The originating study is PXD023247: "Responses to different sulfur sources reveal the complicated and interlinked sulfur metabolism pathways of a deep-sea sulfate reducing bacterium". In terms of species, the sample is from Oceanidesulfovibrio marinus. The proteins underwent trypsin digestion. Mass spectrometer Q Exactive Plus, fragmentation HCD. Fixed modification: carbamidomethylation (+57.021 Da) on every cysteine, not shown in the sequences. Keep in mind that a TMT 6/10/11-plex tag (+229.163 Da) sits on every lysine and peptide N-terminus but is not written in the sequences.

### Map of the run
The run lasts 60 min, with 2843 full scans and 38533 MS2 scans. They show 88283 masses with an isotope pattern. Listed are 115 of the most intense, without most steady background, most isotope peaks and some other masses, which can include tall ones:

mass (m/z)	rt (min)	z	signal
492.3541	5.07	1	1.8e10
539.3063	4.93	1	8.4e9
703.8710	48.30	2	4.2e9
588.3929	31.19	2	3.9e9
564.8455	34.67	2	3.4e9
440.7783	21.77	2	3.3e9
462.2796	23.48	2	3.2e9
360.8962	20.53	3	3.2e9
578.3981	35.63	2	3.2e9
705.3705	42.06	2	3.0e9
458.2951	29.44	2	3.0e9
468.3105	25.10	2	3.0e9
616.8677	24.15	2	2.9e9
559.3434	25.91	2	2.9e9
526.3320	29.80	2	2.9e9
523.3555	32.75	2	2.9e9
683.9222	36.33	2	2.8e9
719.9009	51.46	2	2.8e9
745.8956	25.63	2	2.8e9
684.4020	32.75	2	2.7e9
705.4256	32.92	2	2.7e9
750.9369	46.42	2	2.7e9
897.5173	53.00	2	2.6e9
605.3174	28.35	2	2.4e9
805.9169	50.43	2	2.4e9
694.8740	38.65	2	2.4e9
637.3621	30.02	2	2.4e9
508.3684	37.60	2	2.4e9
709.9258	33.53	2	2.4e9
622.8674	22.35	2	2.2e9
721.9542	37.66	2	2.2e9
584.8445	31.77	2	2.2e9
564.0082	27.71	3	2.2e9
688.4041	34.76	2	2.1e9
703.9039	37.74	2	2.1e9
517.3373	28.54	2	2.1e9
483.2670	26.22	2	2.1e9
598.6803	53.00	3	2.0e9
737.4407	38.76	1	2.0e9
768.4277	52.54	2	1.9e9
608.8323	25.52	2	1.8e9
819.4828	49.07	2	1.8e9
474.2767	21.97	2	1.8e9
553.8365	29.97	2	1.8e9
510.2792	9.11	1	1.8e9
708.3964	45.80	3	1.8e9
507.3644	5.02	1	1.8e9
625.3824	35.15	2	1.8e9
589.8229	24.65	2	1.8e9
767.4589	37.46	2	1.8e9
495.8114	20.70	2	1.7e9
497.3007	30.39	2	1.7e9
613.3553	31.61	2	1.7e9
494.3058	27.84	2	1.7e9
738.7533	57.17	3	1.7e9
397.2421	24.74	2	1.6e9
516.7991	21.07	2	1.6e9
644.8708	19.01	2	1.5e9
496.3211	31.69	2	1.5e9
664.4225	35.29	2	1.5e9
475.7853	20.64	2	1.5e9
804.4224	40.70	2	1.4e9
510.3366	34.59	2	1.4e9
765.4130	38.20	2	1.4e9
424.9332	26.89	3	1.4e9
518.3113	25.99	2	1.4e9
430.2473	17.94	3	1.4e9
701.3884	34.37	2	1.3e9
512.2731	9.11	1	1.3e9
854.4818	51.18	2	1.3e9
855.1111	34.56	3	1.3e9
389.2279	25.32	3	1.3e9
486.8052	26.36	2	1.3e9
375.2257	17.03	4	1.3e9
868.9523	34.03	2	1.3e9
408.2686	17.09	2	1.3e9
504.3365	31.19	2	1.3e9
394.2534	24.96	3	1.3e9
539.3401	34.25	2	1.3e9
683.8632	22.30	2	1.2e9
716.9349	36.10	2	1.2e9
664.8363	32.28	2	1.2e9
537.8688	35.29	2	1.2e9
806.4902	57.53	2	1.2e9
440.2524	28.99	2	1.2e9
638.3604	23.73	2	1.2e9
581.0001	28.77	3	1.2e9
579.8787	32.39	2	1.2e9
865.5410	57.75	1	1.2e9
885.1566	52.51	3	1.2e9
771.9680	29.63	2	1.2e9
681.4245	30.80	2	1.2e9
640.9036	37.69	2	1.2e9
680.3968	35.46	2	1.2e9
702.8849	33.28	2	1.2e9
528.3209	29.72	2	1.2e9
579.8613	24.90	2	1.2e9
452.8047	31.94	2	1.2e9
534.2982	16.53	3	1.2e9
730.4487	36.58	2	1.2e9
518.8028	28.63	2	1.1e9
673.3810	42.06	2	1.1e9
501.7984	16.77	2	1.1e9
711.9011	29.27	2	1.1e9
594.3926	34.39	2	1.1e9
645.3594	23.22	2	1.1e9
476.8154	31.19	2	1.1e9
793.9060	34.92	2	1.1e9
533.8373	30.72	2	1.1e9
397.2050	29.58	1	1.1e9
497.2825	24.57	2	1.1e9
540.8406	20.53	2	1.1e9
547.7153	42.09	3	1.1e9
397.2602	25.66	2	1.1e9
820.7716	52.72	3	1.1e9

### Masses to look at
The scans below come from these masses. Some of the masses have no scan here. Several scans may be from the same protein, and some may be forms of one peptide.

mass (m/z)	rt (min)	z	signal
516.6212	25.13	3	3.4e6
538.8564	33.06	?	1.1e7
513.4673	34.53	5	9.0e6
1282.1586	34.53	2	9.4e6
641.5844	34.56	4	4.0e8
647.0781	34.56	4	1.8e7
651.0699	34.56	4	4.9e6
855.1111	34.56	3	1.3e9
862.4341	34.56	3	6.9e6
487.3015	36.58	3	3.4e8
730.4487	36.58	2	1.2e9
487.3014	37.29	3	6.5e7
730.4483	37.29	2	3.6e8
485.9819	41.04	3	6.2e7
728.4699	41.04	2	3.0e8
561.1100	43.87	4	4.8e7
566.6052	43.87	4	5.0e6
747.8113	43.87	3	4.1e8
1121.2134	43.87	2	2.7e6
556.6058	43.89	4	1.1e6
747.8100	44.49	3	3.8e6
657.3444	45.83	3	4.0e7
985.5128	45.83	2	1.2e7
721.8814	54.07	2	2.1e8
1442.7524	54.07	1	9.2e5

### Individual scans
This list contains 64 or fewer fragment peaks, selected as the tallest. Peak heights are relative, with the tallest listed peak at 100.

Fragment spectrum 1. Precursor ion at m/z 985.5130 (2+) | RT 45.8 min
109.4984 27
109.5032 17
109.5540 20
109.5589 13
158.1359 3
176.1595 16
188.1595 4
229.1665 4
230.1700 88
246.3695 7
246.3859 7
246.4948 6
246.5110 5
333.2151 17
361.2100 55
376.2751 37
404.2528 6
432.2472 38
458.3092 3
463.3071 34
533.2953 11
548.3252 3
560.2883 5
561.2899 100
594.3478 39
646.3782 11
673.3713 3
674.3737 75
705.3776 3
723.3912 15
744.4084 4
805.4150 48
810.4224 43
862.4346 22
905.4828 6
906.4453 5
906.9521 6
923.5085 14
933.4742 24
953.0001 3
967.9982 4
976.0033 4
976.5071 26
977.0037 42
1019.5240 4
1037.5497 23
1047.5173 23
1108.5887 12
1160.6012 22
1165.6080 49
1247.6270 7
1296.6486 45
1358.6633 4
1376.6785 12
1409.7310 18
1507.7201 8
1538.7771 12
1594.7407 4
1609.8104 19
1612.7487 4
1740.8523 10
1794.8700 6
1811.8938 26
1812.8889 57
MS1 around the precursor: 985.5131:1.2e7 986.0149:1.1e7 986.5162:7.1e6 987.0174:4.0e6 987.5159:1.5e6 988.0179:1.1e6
Labelled peaks:
376.2751 → y1
463.3071 → y2
594.3478 → y3
723.3912 → y4
810.4224 → y5
923.5085 → y6
1037.5497 → y7
1108.5887 → y8
1165.6080 → y9
1296.6486 → y10
1409.7310 → y11
1538.7771 → y12
1609.8104 → y13
361.2100 → b1
432.2472 → b2
561.2899 → b3
674.3737 → b4
805.4150 → b5
862.4346 → b6
933.4742 → b7
1047.5173 → b8
1160.6012 → b9
1247.6270 → b10
1376.6785 → b11
1507.7201 → b12
1594.7407 → b13
705.3776 → y4-H2O
1358.6633 → b11-H2O
333.2151 → a1
404.2528 → a2
533.2953 → a3
646.3782 → a4
905.4828 → a7
1019.5240 → a8
976.5071 → prec-H2O++
977.0037 → prec-NH3++
230.1700 → cleaved tag
Peptide candidates: {"MAEIMGANISEMSK": "confident, 99%"}
Source protein: Iron-containing alcohol dehydrogenase (DQK91_21595, A0A6P1Z9T4)

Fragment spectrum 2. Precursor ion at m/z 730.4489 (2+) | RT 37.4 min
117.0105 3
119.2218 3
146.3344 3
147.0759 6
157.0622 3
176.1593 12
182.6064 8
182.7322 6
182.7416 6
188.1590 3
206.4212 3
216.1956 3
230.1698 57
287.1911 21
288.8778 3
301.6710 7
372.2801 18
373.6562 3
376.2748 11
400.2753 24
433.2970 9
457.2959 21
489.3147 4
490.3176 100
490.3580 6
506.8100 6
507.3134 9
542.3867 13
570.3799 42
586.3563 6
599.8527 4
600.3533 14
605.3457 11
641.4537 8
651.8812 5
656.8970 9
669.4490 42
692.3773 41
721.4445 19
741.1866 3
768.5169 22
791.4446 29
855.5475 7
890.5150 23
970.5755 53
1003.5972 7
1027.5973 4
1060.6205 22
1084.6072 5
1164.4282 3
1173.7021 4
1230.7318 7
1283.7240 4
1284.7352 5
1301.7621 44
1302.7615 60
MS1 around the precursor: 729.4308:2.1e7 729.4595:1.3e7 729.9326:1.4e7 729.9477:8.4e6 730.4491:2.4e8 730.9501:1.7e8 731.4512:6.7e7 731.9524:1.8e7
Labelled peaks:
376.2748 → y1
433.2970 → y2
490.3176 → y3
605.3457 → y4
692.3773 → y5
791.4446 → y6
890.5150 → y7
1003.5972 → y8
1060.6205 → y9
1173.7021 → y10
287.1911 → b1
400.2753 → b2
457.2959 → b3
570.3799 → b4
669.4490 → b5
768.5169 → b6
855.5475 → b7
970.5755 → b8
1027.5973 → b9
372.2801 → a2
542.3867 → a4
641.4537 → a5
721.4445 → prec-H2O++
230.1698 → cleaved tag
Peptide candidates: {"GIGLVVSN[+0.9840]GGK": "confident, 99%"}
Source protein: Iron-containing alcohol dehydrogenase (DQK91_21595, A0A6P1Z9T4)

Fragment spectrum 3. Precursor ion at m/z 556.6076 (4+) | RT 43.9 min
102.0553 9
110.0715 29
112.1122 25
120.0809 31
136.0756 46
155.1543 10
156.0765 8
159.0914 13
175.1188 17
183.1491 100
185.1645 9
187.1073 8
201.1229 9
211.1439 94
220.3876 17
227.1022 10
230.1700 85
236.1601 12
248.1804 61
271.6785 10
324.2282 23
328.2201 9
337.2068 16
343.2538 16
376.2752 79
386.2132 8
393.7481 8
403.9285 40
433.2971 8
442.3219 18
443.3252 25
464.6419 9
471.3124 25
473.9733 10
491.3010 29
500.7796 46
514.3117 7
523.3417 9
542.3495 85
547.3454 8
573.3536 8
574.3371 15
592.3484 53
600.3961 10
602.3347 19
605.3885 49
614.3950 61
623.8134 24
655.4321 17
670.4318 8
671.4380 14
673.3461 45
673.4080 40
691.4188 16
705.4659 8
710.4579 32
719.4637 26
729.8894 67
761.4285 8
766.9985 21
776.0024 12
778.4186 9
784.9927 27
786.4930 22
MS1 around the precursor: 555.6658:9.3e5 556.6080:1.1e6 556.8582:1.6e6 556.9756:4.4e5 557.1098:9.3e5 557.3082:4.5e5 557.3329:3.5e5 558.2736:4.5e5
Labelled peaks: none
Peptide candidates: unknown

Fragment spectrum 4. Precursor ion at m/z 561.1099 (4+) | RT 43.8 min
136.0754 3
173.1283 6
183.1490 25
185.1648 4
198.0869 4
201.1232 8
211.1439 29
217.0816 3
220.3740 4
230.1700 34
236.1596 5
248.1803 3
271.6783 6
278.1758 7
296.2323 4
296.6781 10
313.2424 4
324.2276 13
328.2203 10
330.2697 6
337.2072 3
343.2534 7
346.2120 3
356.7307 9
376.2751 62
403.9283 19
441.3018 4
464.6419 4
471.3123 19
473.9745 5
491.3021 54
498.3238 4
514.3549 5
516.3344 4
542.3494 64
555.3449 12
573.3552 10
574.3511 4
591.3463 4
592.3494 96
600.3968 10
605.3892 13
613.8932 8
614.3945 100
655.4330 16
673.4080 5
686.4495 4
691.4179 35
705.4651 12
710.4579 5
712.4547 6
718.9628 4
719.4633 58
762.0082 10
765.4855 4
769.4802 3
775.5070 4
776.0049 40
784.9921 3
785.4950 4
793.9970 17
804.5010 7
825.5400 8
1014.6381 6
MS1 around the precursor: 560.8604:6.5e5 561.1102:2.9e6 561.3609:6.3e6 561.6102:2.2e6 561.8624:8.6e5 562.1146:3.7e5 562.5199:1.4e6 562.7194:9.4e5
Labelled peaks:
376.2751 → y1
491.3021 → y2
592.3494 → y3
296.6781 → y3++
691.4179 → y4
346.2120 → y4++
804.5010 → y5
1014.6381 → y7
686.4495 → y8++
765.4855 → y10++
793.9970 → y11++
343.2534 → b1
471.3123 → b2
542.3494 → b3
655.4330 → b4
712.4547 → b5
769.4802 → b6
614.3945 → b8++
719.4633 → b10++
776.0049 → b11++
825.5400 → b12++
673.4080 → y4-H2O
337.2072 → y4-H2O++
784.9921 → y11-H2O++
605.3892 → b8-H2O++
710.4579 → b10-H2O++
514.3549 → a3
173.1283 → VT-CO internal
183.1490 → PL-CO internal
201.1232 → VT internal
211.1439 → PL internal
217.0816 → TD internal
324.2276 → PLI internal
498.3238 → GTK-H2O internal
516.3344 → GTK internal
573.3552 → GGTK internal
230.1700 → cleaved tag
785.4950 → y11-H2O++ M+1
Peptide candidates: {"IQALGGTKPLIVTDK": "confident, 99%"}
Source protein: Iron-containing alcohol dehydrogenase (DQK91_21595, A0A6P1Z9T4)

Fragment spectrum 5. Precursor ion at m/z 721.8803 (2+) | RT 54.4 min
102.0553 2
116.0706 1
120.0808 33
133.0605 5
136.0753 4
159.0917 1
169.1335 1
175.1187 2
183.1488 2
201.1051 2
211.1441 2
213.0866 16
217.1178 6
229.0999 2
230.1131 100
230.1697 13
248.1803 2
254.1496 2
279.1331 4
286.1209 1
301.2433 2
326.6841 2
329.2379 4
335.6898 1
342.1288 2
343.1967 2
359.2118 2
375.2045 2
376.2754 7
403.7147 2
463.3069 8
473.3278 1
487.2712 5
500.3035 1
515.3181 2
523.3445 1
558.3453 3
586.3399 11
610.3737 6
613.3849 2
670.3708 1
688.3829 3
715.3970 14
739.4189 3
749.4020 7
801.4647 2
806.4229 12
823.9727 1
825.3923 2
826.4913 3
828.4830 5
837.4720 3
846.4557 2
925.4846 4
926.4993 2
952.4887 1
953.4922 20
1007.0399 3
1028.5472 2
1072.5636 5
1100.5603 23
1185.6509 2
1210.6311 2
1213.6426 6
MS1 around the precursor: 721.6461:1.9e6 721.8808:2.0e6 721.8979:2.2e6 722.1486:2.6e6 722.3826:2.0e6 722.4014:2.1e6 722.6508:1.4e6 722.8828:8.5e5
Labelled peaks:
133.0605 → y1
230.1131 → y2
343.1967 → y3
359.2118 → b1
487.2712 → b2
586.3399 → b3
749.4020 → b4
806.4229 → b5
953.4922 → b6
1100.5603 → b7
1213.6426 → b8
213.0866 → y2-NH3
558.3453 → a3
1072.5636 → a7
1185.6509 → a8
183.1488 → IP-CO internal
211.1441 → IP internal
102.0553 → immonium E
120.0808 → immonium F
136.0753 → immonium Y
230.1697 → cleaved tag
Peptide candidates: {"EQVYGFFIPN": "confident, 99%"}
Source protein: Iron-containing alcohol dehydrogenase (DQK91_21595, A0A6P1Z9T4)

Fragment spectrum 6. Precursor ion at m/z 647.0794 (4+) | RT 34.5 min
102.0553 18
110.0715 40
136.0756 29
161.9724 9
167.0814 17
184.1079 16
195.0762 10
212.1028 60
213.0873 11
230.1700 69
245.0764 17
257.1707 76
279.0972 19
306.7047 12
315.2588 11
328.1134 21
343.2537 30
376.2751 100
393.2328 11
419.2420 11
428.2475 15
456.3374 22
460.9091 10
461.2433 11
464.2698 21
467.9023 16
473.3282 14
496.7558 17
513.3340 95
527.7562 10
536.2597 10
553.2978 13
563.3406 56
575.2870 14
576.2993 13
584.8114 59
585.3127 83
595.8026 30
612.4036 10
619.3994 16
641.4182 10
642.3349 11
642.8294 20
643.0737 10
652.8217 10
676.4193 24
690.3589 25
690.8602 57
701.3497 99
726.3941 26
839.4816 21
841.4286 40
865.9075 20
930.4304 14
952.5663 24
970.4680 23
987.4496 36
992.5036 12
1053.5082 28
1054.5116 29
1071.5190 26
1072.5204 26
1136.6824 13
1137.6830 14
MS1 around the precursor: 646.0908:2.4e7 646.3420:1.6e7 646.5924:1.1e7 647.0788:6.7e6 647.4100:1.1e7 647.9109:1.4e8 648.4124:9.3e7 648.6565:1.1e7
Labelled peaks:
376.2751 → y1
513.3340 → y2
257.1707 → y2++
612.4036 → y3
306.7047 → y3++
428.2475 → y5++
992.5036 → y6
496.7558 → y6++
595.8026 → y8++
652.8217 → y9++
701.3497 → y10++
467.9023 → y10+++
393.2328 → b1
464.2698 → b2
563.3406 → b3
841.4286 → b5
970.4680 → b6
1071.5190 → b7
419.2420 → y5-H2O++
1053.5082 → b7-H2O
184.1079 → PN-CO internal
212.1028 → PN internal
245.0764 → DE internal
279.0972 → YD internal
102.0553 → immonium E
110.0715 → immonium H
136.0756 → immonium Y
230.1700 → cleaved tag
1054.5116 → b7-H2O M+1
1072.5204 → b7 M+1
Peptide candidates: {"YAVYDETIPNPTDENVHK and a sodium ion in place of a proton (+21.982 Da), position not fixed by the fragments": "probable, 90%"}
Source protein: Iron-containing alcohol dehydrogenase (DQK91_21595, A0A6P1Z9T4)

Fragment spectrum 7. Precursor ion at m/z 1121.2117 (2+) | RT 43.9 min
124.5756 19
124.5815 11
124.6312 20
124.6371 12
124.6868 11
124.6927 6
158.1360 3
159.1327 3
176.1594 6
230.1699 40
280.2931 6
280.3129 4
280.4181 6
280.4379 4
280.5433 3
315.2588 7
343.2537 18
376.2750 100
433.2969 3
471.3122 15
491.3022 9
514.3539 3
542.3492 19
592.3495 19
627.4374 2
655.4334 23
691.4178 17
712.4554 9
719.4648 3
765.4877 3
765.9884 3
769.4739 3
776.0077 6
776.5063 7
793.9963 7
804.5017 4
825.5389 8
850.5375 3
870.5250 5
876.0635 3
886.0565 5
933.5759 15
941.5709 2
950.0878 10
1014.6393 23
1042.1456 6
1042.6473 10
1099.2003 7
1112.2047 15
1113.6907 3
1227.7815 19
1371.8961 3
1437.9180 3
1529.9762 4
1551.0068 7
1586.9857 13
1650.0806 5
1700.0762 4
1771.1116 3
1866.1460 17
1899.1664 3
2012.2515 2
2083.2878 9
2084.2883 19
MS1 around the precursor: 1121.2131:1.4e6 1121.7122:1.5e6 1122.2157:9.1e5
Same neutral mass as scan 4, at another charge and at about the same time. Shared peaks include that scan's y1, y2, y3, y4, y5, y7, y10++ and y11++.
Labelled peaks:
376.2750 → y1
491.3022 → y2
592.3495 → y3
691.4178 → y4
804.5017 → y5
1014.6393 → y7
1371.8961 → y8
1529.9762 → y10
765.4877 → y10++
1586.9857 → y11
793.9963 → y11++
1700.0762 → y12
850.5375 → y12++
1771.1116 → y13
886.0565 → y13++
1899.1664 → y14
950.0878 → y14++
343.2537 → b1
471.3122 → b2
542.3492 → b3
655.4334 → b4
712.4554 → b5
769.4739 → b6
870.5250 → b7
1227.7815 → b8
1437.9180 → b10
719.4648 → b10++
1551.0068 → b11
776.0077 → b11++
1650.0806 → b12
825.5389 → b12++
876.0635 → b13++
1866.1460 → b14
933.5759 → b14++
941.5709 → y14-NH3++
315.2588 → a1
514.3539 → a3
627.4374 → a4
1112.2047 → prec-H2O++
230.1699 → cleaved tag
765.9884 → y10++ M+1
776.5063 → b11++ M+1
Peptide candidates: {"IQALGGTKPLIVTDK": "confident, 99%"}
Source protein: Iron-containing alcohol dehydrogenase (DQK91_21595, A0A6P1Z9T4)

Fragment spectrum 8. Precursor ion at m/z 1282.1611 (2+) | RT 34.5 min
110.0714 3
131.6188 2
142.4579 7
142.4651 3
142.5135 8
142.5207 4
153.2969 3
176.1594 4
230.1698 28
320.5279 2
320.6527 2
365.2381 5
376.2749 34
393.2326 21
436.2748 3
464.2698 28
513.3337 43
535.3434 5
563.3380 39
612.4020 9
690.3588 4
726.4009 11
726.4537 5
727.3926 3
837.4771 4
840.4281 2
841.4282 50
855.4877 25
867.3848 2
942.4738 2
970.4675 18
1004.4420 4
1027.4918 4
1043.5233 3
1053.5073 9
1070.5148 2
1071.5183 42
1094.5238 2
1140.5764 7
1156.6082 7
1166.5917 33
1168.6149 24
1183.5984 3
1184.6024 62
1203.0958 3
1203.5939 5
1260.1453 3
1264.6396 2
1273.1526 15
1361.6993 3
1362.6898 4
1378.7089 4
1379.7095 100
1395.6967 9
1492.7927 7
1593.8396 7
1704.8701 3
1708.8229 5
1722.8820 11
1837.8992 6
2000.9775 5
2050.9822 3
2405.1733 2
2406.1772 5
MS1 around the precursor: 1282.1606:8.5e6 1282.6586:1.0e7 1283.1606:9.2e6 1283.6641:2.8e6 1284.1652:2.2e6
Compared with scan 6, this peptide measures about 21.98 Da lighter. The peaks in common include that scan's b2, b3, b5, b6, b7, y1, y2 and y3. Shifted by that mass, divided by the ion's charge: that scan's y10++ to 690.3588.
Labelled peaks:
376.2749 → y1
513.3337 → y2
612.4020 → y3
855.4877 → y5
1168.6149 → y8
1379.7095 → y10
690.3588 → y10++
1492.7927 → y11
1593.8396 → y12
1722.8820 → y13
2000.9775 → y15
393.2326 → b1
464.2698 → b2
563.3380 → b3
726.4009 → b4
841.4282 → b5
970.4675 → b6
1071.5183 → b7
1184.6024 → b8
1395.6967 → b10
1708.8229 → b13
2050.9822 → b16
1094.5238 → b17++
837.4771 → y5-H2O
1264.6396 → y9-H2O
1361.6993 → y10-H2O
1362.6898 → y10-NH3
1704.8701 → y13-H2O
1053.5073 → b7-H2O
1166.5917 → b8-H2O
365.2381 → a1
436.2748 → a2
535.3434 → a3
942.4738 → a6
1043.5233 → a7
1156.6082 → a8
1273.1526 → prec-H2O++
110.0714 → immonium H
230.1698 → cleaved tag
Peptide candidates: {"YAVYDETIPNPTDENVHK": "confident, 99%"}
Source protein: Iron-containing alcohol dehydrogenase (DQK91_21595, A0A6P1Z9T4)

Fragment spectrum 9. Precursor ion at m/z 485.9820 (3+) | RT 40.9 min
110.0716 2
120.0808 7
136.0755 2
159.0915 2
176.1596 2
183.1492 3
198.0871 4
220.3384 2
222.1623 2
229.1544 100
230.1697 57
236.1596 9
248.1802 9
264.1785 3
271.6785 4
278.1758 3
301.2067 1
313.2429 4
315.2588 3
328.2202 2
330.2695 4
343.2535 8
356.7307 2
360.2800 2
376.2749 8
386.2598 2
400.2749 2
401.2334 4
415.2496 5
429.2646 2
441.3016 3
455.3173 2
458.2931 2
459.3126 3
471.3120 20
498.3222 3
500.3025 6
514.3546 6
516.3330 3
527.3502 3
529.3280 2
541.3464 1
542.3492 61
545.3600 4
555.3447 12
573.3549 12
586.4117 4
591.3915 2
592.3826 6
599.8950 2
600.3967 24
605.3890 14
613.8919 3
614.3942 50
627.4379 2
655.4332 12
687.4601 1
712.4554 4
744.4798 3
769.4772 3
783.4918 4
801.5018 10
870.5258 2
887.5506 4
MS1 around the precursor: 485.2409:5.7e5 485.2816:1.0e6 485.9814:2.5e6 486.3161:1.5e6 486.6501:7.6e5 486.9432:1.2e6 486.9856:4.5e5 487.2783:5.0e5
Against scan 7, this peptide measures about 785.48 Da lighter. Recurring here: scan 7's b1, b2, b3, b4, b5, b6 and b7. Shifted by that mass: scan 7's y7 to 229.1544 (y2 here), y8 to 586.4117 (y3 here), y10 to 744.4798 (y5 here), y11 to 801.5018 (y6 here).
Labelled peaks:
229.1544 → y2
586.4117 → y3
687.4601 → y4
744.4798 → y5
801.5018 → y6
343.2535 → b1
471.3120 → b2
542.3492 → b3
655.4332 → b4
712.4554 → b5
769.4772 → b6
870.5258 → b7
614.3942 → b8++
783.4918 → y6-H2O
605.3890 → b8-H2O++
315.2588 → a1
514.3546 → a3
627.4379 → a4
441.3016 → TK-H2O internal
455.3173 → KP internal
459.3126 → TK internal
498.3222 → GTK-H2O internal
516.3330 → GTK internal
573.3549 → GGTK internal
230.1697 → cleaved tag
Peptide candidates: {"IQALGGTKPL": "confident, 99%"}
Source protein: Iron-containing alcohol dehydrogenase (DQK91_21595, A0A6P1Z9T4)

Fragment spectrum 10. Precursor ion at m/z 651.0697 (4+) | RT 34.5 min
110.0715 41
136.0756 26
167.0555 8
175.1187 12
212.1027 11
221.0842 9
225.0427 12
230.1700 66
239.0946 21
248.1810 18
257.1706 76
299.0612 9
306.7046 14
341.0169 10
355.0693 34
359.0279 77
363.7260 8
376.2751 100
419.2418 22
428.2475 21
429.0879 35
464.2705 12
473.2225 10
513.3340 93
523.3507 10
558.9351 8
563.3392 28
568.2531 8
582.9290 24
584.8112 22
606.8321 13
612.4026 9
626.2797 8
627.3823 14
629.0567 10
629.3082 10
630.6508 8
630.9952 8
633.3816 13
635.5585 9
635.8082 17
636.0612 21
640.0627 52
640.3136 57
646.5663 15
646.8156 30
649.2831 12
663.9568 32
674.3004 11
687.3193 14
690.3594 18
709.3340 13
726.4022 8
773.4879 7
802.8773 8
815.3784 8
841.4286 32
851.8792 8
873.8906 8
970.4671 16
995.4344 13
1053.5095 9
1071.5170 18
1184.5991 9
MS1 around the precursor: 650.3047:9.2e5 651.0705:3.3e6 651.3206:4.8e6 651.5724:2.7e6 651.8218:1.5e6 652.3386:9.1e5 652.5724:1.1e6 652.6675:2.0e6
Compared with scan 8, this peptide measures about 37.94 Da heavier. Shared peaks include scan 8's b4, b5, b6, b7, b8, y1, y2 and y3. Shifted by that mass, divided by the ion's charge: scan 8's y10++ to 709.3340.
Labelled peaks:
376.2751 → y1
513.3340 → y2
257.1706 → y2++
612.4026 → y3
306.7046 → y3++
363.7260 → y4++
428.2475 → y5++
709.3340 → y10++
473.2225 → y10+++
464.2705 → b2
563.3392 → b3
726.4022 → b4
841.4286 → b5
970.4671 → b6
1071.5170 → b7
1184.5991 → b8
419.2418 → y5-H2O++
1053.5095 → b7-H2O
646.5663 → prec-H2O++++
646.8156 → prec-NH3++++
212.1027 → PN internal
110.0715 → immonium H
136.0756 → immonium Y
230.1700 → cleaved tag
Peptide candidates: {"YAVYDETIPNPTDENVHK + a calcium ion in place of two protons (+37.947 Da) (site open)": "probable, 90%"}
Source protein: Iron-containing alcohol dehydrogenase (DQK91_21595, A0A6P1Z9T4)

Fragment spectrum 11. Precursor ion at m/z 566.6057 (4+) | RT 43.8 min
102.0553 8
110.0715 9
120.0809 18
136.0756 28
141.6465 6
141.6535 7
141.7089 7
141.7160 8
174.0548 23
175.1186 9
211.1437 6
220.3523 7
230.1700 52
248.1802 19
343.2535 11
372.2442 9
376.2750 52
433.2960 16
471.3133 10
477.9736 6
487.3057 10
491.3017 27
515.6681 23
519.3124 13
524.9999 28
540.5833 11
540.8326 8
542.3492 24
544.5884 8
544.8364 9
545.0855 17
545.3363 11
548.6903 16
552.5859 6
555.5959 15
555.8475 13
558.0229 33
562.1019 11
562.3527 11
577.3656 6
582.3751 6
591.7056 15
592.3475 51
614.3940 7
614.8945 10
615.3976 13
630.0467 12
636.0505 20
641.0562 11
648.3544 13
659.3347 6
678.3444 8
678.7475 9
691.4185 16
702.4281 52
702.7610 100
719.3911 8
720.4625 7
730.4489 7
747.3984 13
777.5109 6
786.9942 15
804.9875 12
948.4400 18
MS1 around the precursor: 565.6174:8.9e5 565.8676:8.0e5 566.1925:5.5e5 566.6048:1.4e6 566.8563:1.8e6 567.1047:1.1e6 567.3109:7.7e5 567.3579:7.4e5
Labelled peaks: none
Peptide candidates: not identified

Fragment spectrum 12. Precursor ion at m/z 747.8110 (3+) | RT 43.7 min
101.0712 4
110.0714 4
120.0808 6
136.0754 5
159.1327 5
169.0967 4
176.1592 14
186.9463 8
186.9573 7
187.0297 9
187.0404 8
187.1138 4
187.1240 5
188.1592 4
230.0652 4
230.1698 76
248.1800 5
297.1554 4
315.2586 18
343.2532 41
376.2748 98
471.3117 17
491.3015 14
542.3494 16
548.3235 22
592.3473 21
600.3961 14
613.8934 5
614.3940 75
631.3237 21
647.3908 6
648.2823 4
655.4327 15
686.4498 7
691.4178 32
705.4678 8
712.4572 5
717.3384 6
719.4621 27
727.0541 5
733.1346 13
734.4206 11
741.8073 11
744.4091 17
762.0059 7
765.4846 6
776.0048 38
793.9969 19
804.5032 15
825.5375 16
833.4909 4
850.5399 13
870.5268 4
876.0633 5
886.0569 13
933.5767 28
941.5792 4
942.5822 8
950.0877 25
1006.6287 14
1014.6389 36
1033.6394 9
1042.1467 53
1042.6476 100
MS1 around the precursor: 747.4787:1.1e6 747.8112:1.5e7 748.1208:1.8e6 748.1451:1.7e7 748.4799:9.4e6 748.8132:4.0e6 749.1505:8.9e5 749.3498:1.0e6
Same neutral mass as scan 4, at another charge and at about the same time. Shared peaks include that scan's y2, y3, y4, y5, y7, y8++, y10++ and y11++.
Labelled peaks:
376.2748 → y1
491.3015 → y2
592.3473 → y3
691.4178 → y4
804.5032 → y5
1014.6389 → y7
686.4498 → y8++
765.4846 → y10++
793.9969 → y11++
850.5399 → y12++
886.0569 → y13++
950.0877 → y14++
343.2532 → b1
471.3117 → b2
542.3494 → b3
655.4327 → b4
712.4572 → b5
870.5268 → b7
614.3940 → b8++
719.4621 → b10++
776.0048 → b11++
825.5375 → b12++
876.0633 → b13++
933.5767 → b14++
941.5792 → y14-NH3++
315.2586 → a1
741.8073 → prec-H2O+++
101.0712 → immonium Q
230.1698 → cleaved tag
Peptide candidates: {"IQALGGTKPLIVTDK": "confident, 99%"}
Source protein: Iron-containing alcohol dehydrogenase (DQK91_21595, A0A6P1Z9T4)

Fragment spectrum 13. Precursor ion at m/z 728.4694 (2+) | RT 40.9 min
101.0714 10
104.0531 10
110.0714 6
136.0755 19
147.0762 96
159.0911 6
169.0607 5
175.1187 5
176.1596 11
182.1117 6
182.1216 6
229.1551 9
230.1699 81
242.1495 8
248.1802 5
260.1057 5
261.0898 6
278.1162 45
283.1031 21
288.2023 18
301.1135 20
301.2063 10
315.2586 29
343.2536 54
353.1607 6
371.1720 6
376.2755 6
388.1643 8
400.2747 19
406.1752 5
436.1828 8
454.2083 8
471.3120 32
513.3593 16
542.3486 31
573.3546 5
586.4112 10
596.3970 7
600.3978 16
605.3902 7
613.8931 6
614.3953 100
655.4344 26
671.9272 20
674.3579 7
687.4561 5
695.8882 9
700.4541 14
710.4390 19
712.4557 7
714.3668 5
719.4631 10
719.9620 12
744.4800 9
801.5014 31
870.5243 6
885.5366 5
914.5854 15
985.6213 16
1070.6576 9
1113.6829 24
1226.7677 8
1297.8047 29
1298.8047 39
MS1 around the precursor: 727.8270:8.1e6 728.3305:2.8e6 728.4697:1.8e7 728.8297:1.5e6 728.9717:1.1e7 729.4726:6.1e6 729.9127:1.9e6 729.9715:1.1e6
Same neutral mass as scan 9, in a different charge state and at about the same time. The peaks in common include scan 9's b5, b7, b8++, y2, y3, y4, y5 and y6.
Labelled peaks:
229.1551 → y2
586.4112 → y3
687.4561 → y4
744.4800 → y5
801.5014 → y6
914.5854 → y7
985.6213 → y8
1113.6829 → y9
343.2536 → b1
471.3120 → b2
542.3486 → b3
655.4344 → b4
712.4557 → b5
870.5243 → b7
614.3953 → b8++
605.3902 → b8-H2O++
315.2586 → a1
719.4631 → prec-H2O++
242.1495 → ALG internal
573.3546 → GGTK internal
101.0714 → immonium Q
230.1699 → cleaved tag
719.9620 → prec-H2O++ M+1
Peptide candidates: {"IQALGGTKPL": "confident, 99%"}
Source protein: Iron-containing alcohol dehydrogenase (DQK91_21595, A0A6P1Z9T4)

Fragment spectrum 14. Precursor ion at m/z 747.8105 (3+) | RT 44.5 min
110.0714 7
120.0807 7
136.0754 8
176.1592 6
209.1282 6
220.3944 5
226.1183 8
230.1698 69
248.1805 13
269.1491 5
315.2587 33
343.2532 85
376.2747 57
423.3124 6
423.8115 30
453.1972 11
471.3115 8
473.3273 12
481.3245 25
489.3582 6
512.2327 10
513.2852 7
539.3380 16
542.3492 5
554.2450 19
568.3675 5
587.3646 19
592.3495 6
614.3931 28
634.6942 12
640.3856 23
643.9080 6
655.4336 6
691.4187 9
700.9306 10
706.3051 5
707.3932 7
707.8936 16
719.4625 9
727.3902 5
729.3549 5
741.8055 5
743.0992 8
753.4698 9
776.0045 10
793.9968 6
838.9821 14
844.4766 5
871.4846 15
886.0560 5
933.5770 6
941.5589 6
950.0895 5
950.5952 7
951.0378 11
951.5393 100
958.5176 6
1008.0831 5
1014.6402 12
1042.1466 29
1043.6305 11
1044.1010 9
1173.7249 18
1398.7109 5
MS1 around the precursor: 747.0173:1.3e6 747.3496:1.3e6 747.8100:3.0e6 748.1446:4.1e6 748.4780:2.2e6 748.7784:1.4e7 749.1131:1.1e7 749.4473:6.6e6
Same neutral mass as scan 4, in a different charge state. Shared peaks include that scan's b8++, b10++, b11++, y1, y3, y4, y7 and y11++.
Labelled peaks:
376.2747 → y1
592.3495 → y3
691.4187 → y4
1014.6402 → y7
793.9968 → y11++
886.0560 → y13++
950.0895 → y14++
343.2532 → b1
471.3115 → b2
542.3492 → b3
655.4336 → b4
614.3931 → b8++
719.4625 → b10++
776.0045 → b11++
933.5770 → b14++
315.2587 → a1
741.8055 → prec-H2O+++
230.1698 → cleaved tag
950.5952 → y14++ M+1
Peptide candidates: {"IQALGGTKPLIVTDK": "confident, 99%"}
Source protein: Iron-containing alcohol dehydrogenase (DQK91_21595, A0A6P1Z9T4)
Likely interfering peptide: IPQFENLPDDKLK, 3+, precursor 748.78. Ions: y2 489.3582, b3 568.3675, b5 844.4766, b6 958.5176, y6 1173.7249, b10 1398.7109

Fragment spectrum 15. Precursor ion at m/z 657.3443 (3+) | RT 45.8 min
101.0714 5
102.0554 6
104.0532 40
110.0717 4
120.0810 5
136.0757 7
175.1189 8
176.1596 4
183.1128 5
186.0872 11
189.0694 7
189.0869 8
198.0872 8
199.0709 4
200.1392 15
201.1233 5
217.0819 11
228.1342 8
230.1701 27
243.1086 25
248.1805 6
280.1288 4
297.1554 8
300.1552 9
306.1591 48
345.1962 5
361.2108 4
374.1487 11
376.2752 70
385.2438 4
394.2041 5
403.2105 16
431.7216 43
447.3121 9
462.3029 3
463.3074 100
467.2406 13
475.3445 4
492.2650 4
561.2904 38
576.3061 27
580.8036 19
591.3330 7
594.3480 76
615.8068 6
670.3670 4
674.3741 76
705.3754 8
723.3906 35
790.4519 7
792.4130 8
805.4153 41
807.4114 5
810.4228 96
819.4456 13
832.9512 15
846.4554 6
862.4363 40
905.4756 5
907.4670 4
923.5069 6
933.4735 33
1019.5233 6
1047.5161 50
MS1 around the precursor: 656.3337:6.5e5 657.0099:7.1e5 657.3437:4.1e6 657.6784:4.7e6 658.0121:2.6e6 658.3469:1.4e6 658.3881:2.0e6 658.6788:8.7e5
Same neutral mass as scan 1, in a different charge state and at about the same time. The peaks in common include that scan's b7, b8, y1, y2, y3, y4, y5 and y6.
Labelled peaks:
376.2752 → y1
463.3074 → y2
594.3480 → y3
723.3906 → y4
810.4228 → y5
923.5069 → y6
705.3754 → y11++
361.2108 → b1
561.2904 → b3
674.3741 → b4
805.4153 → b5
862.4363 → b6
933.4735 → b7
1047.5161 → b8
792.4130 → y5-H2O
905.4756 → a7
1019.5233 → a8
183.1128 → IS-H2O internal
186.0872 → AN internal
189.0694 → MG internal
189.0869 → SE-CO internal
199.0709 → SE-H2O internal
200.1392 → NI-CO internal
201.1233 → IS internal
217.0819 → SE internal
228.1342 → NI internal
243.1086 → GAN internal
374.1487 → MGAN internal
102.0554 → immonium E
104.0532 → immonium M
230.1701 → cleaved tag
Peptide candidates: {"MAEIMGANISEMSK": "confident, 99%"}
Source protein: Iron-containing alcohol dehydrogenase (DQK91_21595, A0A6P1Z9T4)

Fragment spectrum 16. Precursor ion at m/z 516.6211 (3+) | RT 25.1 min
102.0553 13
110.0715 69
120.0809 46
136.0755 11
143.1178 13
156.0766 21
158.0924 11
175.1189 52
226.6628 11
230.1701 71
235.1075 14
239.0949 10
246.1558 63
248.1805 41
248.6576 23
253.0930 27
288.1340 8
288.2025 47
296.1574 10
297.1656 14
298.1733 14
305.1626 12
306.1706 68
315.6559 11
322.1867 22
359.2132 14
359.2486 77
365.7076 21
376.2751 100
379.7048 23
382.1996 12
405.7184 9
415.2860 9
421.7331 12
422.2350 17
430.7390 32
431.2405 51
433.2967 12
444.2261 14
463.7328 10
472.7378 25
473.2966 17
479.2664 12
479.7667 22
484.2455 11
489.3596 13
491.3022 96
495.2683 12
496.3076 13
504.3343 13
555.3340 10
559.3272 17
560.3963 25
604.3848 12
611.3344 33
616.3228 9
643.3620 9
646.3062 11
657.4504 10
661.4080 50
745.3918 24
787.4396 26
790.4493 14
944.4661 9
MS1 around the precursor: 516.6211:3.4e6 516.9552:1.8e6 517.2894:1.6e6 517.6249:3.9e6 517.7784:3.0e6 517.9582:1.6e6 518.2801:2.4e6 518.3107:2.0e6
Labelled peaks: none
Peptide candidates: unassigned

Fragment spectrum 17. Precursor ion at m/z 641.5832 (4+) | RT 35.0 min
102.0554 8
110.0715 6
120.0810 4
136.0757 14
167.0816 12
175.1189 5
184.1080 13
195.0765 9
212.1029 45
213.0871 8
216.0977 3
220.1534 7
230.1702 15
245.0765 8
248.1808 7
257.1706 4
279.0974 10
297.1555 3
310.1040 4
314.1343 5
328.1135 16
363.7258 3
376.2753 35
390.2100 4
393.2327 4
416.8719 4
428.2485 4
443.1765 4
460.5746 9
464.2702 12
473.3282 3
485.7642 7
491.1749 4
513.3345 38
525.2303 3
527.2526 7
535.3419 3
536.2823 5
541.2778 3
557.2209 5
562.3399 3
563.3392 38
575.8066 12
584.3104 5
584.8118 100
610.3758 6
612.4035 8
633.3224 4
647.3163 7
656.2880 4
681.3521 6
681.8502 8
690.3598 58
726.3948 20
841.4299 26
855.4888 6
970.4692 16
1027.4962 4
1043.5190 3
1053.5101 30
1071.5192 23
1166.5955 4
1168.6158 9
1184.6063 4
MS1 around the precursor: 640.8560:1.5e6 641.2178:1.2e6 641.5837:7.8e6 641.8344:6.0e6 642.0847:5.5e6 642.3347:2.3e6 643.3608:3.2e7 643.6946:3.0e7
Same neutral mass as scan 8, at another charge and at about the same time. Shared peaks include scan 8's b7, b8, y1, y2, y3, y5, y8 and y10++.
Labelled peaks:
376.2753 → y1
513.3345 → y2
257.1706 → y2++
612.4035 → y3
363.7258 → y4++
855.4888 → y5
428.2485 → y5++
485.7642 → y6++
536.2823 → y7++
1168.6158 → y8
584.8118 → y8++
390.2100 → y8+++
690.3598 → y10++
460.5746 → y10+++
393.2327 → b1
464.2702 → b2
563.3392 → b3
841.4299 → b5
970.4692 → b6
1071.5192 → b7
1184.6063 → b8
575.8066 → y8-H2O++
633.3224 → y9-NH3++
681.3521 → y10-H2O++
681.8502 → y10-NH3++
1053.5101 → b7-H2O
1166.5955 → b8-H2O
535.3419 → a3
1043.5190 → a7
184.1080 → PN-CO internal
212.1029 → PN internal
245.0765 → DE internal
279.0974 → YD internal
314.1343 → PTD internal
443.1765 → PTDE internal
525.2303 → PNPTD internal
557.2209 → PTDEN internal
656.2880 → PTDENV internal
102.0554 → immonium E
110.0715 → immonium H
136.0757 → immonium Y
230.1702 → cleaved tag
Peptide candidates: {"YAVYDETIPNPTDENVHK": "confident, 99%"}
Source protein: Iron-containing alcohol dehydrogenase (DQK91_21595, A0A6P1Z9T4)

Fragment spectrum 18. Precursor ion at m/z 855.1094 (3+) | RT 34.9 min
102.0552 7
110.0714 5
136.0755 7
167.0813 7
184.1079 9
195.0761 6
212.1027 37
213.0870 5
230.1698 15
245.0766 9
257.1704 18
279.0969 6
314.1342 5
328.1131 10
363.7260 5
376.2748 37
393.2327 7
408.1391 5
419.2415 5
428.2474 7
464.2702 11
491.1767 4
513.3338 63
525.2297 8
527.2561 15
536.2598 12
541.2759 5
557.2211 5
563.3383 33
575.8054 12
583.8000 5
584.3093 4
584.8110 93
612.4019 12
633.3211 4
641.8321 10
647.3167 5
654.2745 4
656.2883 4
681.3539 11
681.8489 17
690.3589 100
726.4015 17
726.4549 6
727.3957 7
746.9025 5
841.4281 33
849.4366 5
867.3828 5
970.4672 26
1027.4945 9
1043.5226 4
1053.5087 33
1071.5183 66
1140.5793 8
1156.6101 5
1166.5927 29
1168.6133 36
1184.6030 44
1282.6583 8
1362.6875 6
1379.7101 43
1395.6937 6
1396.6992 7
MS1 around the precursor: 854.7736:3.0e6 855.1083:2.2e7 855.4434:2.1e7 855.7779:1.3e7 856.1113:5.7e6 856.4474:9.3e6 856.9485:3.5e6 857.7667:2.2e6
The same neutral mass as scan 8, in a different charge state and at about the same time. The peaks in common include that scan's b8, b10, y1, y2, y3, y8, y10 and y10++.
Labelled peaks:
376.2748 → y1
513.3338 → y2
257.1704 → y2++
612.4019 → y3
363.7260 → y4++
428.2474 → y5++
1168.6133 → y8
584.8110 → y8++
1282.6583 → y9
641.8321 → y9++
1379.7101 → y10
690.3589 → y10++
746.9025 → y11++
393.2327 → b1
464.2702 → b2
563.3383 → b3
726.4015 → b4
841.4281 → b5
970.4672 → b6
1071.5183 → b7
1184.6030 → b8
1395.6937 → b10
419.2415 → y5-H2O++
575.8054 → y8-H2O++
633.3211 → y9-NH3++
1362.6875 → y10-NH3
681.3539 → y10-H2O++
681.8489 → y10-NH3++
1053.5087 → b7-H2O
1166.5927 → b8-H2O
1043.5226 → a7
1156.6101 → a8
849.4366 → prec-NH3+++
184.1079 → PN-CO internal
212.1027 → PN internal
245.0766 → DE internal
279.0969 → YD internal
314.1342 → PTD internal
408.1391 → YDE internal
525.2297 → PNPTD internal
557.2211 → PTDEN internal
654.2745 → PNPTDE internal
656.2883 → PTDENV internal
102.0552 → immonium E
110.0714 → immonium H
136.0755 → immonium Y
230.1698 → cleaved tag
1396.6992 → b10 M+1
Peptide candidates: {"YAVYDETIPNPTDENVHK": "confident, 99%"}
Source protein: Iron-containing alcohol dehydrogenase (DQK91_21595, A0A6P1Z9T4)

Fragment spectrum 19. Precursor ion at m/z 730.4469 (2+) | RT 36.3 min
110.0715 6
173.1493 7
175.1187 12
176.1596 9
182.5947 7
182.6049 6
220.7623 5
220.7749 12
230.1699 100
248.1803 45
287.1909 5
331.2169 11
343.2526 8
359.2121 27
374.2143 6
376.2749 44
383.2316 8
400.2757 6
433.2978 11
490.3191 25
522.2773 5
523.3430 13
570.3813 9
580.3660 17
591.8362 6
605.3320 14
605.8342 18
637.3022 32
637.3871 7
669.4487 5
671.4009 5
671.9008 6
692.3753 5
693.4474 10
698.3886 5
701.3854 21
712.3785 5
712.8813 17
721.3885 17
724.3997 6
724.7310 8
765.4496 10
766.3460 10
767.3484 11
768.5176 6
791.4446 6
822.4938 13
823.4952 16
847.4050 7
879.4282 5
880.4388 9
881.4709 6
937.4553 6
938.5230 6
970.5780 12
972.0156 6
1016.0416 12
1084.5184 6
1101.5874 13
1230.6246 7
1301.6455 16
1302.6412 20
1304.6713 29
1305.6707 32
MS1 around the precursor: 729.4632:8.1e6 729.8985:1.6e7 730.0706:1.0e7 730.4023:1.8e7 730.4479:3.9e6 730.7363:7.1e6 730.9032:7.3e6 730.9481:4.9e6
The same precursor as scan 2. The peaks in common include scan 2's b5, b6, b8, y1, y2, y3, y5 and y6.
Labelled peaks:
376.2749 → y1
433.2978 → y2
490.3191 → y3
692.3753 → y5
791.4446 → y6
287.1909 → b1
400.2757 → b2
570.3813 → b4
669.4487 → b5
768.5176 → b6
970.5780 → b8
230.1699 → cleaved tag
Peptide candidates: {"GIGLVVSN[+0.9840]GGK": "confident, 98%"}
Source protein: Iron-containing alcohol dehydrogenase (DQK91_21595, A0A6P1Z9T4)

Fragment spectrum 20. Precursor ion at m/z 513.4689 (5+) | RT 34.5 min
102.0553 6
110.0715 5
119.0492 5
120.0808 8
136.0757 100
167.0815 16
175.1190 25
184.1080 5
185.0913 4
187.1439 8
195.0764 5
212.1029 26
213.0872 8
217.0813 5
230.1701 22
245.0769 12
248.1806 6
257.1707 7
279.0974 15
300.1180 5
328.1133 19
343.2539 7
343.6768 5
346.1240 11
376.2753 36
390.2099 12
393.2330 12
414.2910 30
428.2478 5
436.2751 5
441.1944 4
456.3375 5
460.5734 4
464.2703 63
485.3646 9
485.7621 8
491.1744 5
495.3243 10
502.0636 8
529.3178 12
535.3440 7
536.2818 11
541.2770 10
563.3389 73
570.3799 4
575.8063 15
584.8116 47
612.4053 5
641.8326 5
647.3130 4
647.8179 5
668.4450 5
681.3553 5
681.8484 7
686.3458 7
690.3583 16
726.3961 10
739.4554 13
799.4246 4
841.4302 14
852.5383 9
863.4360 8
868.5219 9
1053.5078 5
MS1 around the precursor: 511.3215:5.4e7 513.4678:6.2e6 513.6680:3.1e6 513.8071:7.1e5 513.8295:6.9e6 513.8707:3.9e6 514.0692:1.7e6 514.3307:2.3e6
Same neutral mass as scan 8, at another charge and at about the same time. Recurring here: scan 8's b1, b2, b3, b4, b5, y1, y3 and y10++.
Labelled peaks:
376.2753 → y1
257.1707 → y2++
612.4053 → y3
428.2478 → y5++
485.7621 → y6++
536.2818 → y7++
584.8116 → y8++
390.2099 → y8+++
641.8326 → y9++
690.3583 → y10++
460.5734 → y10+++
393.2330 → b1
464.2703 → b2
563.3389 → b3
726.3961 → b4
841.4302 → b5
495.3243 → y2-H2O
575.8063 → y8-H2O++
681.3553 → y10-H2O++
681.8484 → y10-NH3++
1053.5078 → b7-H2O
436.2751 → a2
535.3440 → a3
184.1080 → PN-CO internal
212.1029 → PN internal
217.0813 → TD internal
245.0769 → DE internal
279.0974 → YD internal
328.1133 → DET-H2O internal
346.1240 → DET internal
102.0553 → immonium E
110.0715 → immonium H
136.0757 → immonium Y
230.1701 → cleaved tag
Peptide candidates: {"YAVYDETIPNPTDENVHK": "confident, 99%"}
Source protein: Iron-containing alcohol dehydrogenase (DQK91_21595, A0A6P1Z9T4)

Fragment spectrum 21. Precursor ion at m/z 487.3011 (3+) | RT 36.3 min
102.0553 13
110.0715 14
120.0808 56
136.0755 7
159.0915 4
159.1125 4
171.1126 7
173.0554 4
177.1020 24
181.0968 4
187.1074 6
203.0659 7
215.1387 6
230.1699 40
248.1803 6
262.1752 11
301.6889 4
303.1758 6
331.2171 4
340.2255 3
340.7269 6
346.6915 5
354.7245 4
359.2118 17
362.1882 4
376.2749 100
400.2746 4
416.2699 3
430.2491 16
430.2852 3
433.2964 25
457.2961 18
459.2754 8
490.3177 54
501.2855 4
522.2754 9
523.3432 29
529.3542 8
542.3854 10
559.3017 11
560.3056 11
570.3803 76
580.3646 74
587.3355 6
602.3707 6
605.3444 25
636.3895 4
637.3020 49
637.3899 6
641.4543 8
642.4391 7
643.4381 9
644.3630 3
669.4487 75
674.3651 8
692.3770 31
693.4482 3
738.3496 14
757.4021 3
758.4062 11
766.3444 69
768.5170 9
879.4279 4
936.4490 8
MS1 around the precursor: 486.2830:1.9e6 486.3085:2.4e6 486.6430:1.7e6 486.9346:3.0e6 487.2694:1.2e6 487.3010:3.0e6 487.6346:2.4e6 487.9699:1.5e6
The same neutral mass as scan 2, at another charge. Shared peaks include that scan's b4, b5, b6, y1, y2, y3, y4 and y5.
Labelled peaks:
376.2749 → y1
433.2964 → y2
490.3177 → y3
605.3444 → y4
303.1758 → y4++
692.3770 → y5
346.6915 → y5++
400.2746 → b2
457.2961 → b3
570.3803 → b4
669.4487 → b5
768.5170 → b6
416.2699 → y2-NH3
587.3355 → y4-H2O
674.3651 → y5-H2O
542.3854 → a4
641.4543 → a5
159.1125 → VS-CO internal
171.1126 → IG internal
173.0554 → N[+0.9840]G internal
187.1074 → VS internal
203.0659 → SN[+0.9840] internal
230.1699 → cleaved tag
Peptide candidates: {"GIGLVVSN[+0.9840]GGK": "confident, 99%"}
Source protein: Iron-containing alcohol dehydrogenase (DQK91_21595, A0A6P1Z9T4)

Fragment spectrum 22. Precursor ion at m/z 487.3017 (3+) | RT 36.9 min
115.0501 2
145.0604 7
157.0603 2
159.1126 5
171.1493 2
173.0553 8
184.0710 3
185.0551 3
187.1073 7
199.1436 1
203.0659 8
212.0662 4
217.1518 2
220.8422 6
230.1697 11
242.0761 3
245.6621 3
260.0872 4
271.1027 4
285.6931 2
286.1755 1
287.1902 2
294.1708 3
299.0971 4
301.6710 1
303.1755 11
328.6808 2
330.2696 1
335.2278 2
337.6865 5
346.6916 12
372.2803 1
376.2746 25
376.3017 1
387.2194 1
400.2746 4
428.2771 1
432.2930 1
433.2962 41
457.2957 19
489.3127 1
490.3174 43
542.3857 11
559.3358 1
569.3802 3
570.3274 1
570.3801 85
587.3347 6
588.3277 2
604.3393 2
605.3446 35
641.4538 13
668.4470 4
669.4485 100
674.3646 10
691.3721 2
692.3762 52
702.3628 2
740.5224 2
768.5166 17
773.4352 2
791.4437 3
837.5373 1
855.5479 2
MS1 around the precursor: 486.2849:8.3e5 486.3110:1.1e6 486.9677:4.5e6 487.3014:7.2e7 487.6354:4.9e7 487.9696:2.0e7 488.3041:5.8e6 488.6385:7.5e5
The same neutral mass as scan 2, at another charge and at about the same time. The peaks in common include that scan's b6, b7, y1, y2, y3, y4, y5 and y6.
Labelled peaks:
376.2746 → y1
433.2962 → y2
217.1518 → y2++
490.3174 → y3
245.6621 → y3++
605.3446 → y4
303.1755 → y4++
692.3762 → y5
346.6916 → y5++
791.4437 → y6
287.1902 → b1
400.2746 → b2
457.2957 → b3
570.3801 → b4
669.4485 → b5
768.5166 → b6
855.5479 → b7
587.3347 → y4-H2O
674.3646 → y5-H2O
337.6865 → y5-H2O++
773.4352 → y6-H2O
387.2194 → y6-H2O++
837.5373 → b7-H2O
372.2803 → a2
542.3857 → a4
641.4538 → a5
740.5224 → a6
115.0501 → GG internal
145.0604 → N[+0.9840]G-CO internal
159.1126 → VS-CO internal
171.1493 → VV-CO internal
173.0553 → N[+0.9840]G internal
185.0551 → SN[+0.9840]-H2O internal
187.1073 → VS internal
199.1436 → VV internal
203.0659 → SN[+0.9840] internal
242.0761 → SN[+0.9840]G-H2O internal
260.0872 → SN[+0.9840]G internal
286.1755 → VVS internal
230.1697 → cleaved tag
Peptide candidates: {"GIGLVVSN[+0.9840]GGK": "confident, 99%"}
Source protein: Iron-containing alcohol dehydrogenase (DQK91_21595, A0A6P1Z9T4)

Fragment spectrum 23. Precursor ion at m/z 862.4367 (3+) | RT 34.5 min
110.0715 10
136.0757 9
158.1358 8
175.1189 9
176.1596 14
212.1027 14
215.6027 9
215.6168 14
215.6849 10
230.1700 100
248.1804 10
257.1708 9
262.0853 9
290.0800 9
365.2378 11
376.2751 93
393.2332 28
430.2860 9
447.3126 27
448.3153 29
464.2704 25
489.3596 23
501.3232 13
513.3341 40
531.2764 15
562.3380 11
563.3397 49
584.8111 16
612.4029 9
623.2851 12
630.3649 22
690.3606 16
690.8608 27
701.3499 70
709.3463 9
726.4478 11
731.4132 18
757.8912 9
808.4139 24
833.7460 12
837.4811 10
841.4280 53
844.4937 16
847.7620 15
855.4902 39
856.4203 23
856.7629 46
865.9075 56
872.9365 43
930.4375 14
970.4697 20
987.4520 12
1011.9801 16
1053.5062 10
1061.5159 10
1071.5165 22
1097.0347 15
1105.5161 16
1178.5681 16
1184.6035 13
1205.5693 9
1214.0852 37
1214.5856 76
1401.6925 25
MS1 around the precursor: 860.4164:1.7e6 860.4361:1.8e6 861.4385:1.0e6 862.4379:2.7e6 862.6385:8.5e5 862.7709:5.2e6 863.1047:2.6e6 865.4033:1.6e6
Same neutral mass as scan 6, at another charge and at about the same time. Shared peaks include that scan's b5, b6, b7, y1, y2, y2++, y3 and y10++.
Labelled peaks:
376.2751 → y1
513.3341 → y2
257.1708 → y2++
612.4029 → y3
726.4478 → y4
855.4902 → y5
1401.6925 → y10
701.3499 → y10++
757.8912 → y11++
808.4139 → y12++
872.9365 → y13++
1011.9801 → y15++
1061.5159 → y16++
1097.0347 → y17++
393.2332 → b1
464.2704 → b2
563.3397 → b3
841.4280 → b5
970.4697 → b6
1071.5165 → b7
1184.6035 → b8
1105.5161 → b17++
837.4811 → y5-H2O
1053.5062 → b7-H2O
365.2378 → a1
856.7629 → prec-NH3+++
212.1027 → PN internal
110.0715 → immonium H
136.0757 → immonium Y
230.1700 → cleaved tag
Peptide candidates: {"YAVYDETIPNPTDENVHK and a sodium ion in place of a proton (+21.982 Da), position not fixed by the fragments": "probable, 90%"}
Source protein: Iron-containing alcohol dehydrogenase (DQK91_21595, A0A6P1Z9T4)

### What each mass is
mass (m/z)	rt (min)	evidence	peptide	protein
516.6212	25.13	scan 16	no label	-
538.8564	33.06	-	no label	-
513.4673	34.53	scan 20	YAVYDETIPNPTDENVHK	Iron-containing alcohol dehydrogenase (A0A6P1Z9T4)
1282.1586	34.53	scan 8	YAVYDETIPNPTDENVHK	Iron-containing alcohol dehydrogenase (A0A6P1Z9T4)
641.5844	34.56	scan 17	YAVYDETIPNPTDENVHK	Iron-containing alcohol dehydrogenase (A0A6P1Z9T4)
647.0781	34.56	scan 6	YAVYDETIPNPTDENVHK with a sodium ion in place of a proton (+21.982 Da); the site is not settled	Iron-containing alcohol dehydrogenase (A0A6P1Z9T4)
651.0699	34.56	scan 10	YAVYDETIPNPTDENVHK with a calcium ion in place of two protons (+37.947 Da) (unlocalised)	Iron-containing alcohol dehydrogenase (A0A6P1Z9T4)
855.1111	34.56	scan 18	YAVYDETIPNPTDENVHK	Iron-containing alcohol dehydrogenase (A0A6P1Z9T4)
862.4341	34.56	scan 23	YAVYDETIPNPTDENVHK and a sodium ion in place of a proton (+21.982 Da), position not fixed by the fragments	Iron-containing alcohol dehydrogenase (A0A6P1Z9T4)
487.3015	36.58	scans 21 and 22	GIGLVVSN[+0.9840]GGK	Iron-containing alcohol dehydrogenase (A0A6P1Z9T4)
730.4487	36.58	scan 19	GIGLVVSN[+0.9840]GGK	Iron-containing alcohol dehydrogenase (A0A6P1Z9T4)
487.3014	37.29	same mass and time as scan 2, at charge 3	GIGLVVSN[+0.9840]GGK	Iron-containing alcohol dehydrogenase (A0A6P1Z9T4)
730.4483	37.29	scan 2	GIGLVVSN[+0.9840]GGK	Iron-containing alcohol dehydrogenase (A0A6P1Z9T4)
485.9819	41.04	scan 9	IQALGGTKPL	Iron-containing alcohol dehydrogenase (A0A6P1Z9T4)
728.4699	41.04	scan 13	IQALGGTKPL	Iron-containing alcohol dehydrogenase (A0A6P1Z9T4)
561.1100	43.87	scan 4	IQALGGTKPLIVTDK	Iron-containing alcohol dehydrogenase (A0A6P1Z9T4)
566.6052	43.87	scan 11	no label	-
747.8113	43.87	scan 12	IQALGGTKPLIVTDK	Iron-containing alcohol dehydrogenase (A0A6P1Z9T4)
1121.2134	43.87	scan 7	IQALGGTKPLIVTDK	Iron-containing alcohol dehydrogenase (A0A6P1Z9T4)
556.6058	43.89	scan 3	no label	-
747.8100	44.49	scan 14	IQALGGTKPLIVTDK	Iron-containing alcohol dehydrogenase (A0A6P1Z9T4)
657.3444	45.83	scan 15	MAEIMGANISEMSK	Iron-containing alcohol dehydrogenase (A0A6P1Z9T4)
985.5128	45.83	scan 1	MAEIMGANISEMSK	Iron-containing alcohol dehydrogenase (A0A6P1Z9T4)
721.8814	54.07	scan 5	EQVYGFFIPN	Iron-containing alcohol dehydrogenase (A0A6P1Z9T4)
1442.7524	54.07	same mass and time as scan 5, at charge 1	EQVYGFFIPN	Iron-containing alcohol dehydrogenase (A0A6P1Z9T4)

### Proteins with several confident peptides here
- Scans 1, 2, 4, 5, 6, 7, 8, 9, 10, 12, 13, 14, 15, 17, 18, 19, 20, 21, 22 and 23: 6 peptides of Iron-containing alcohol dehydrogenase (DQK91_21595, A0A6P1Z9T4). These scans cover residues 5-14, 30-44, 66-83, 110-120 and 307-320 of its 393 residues.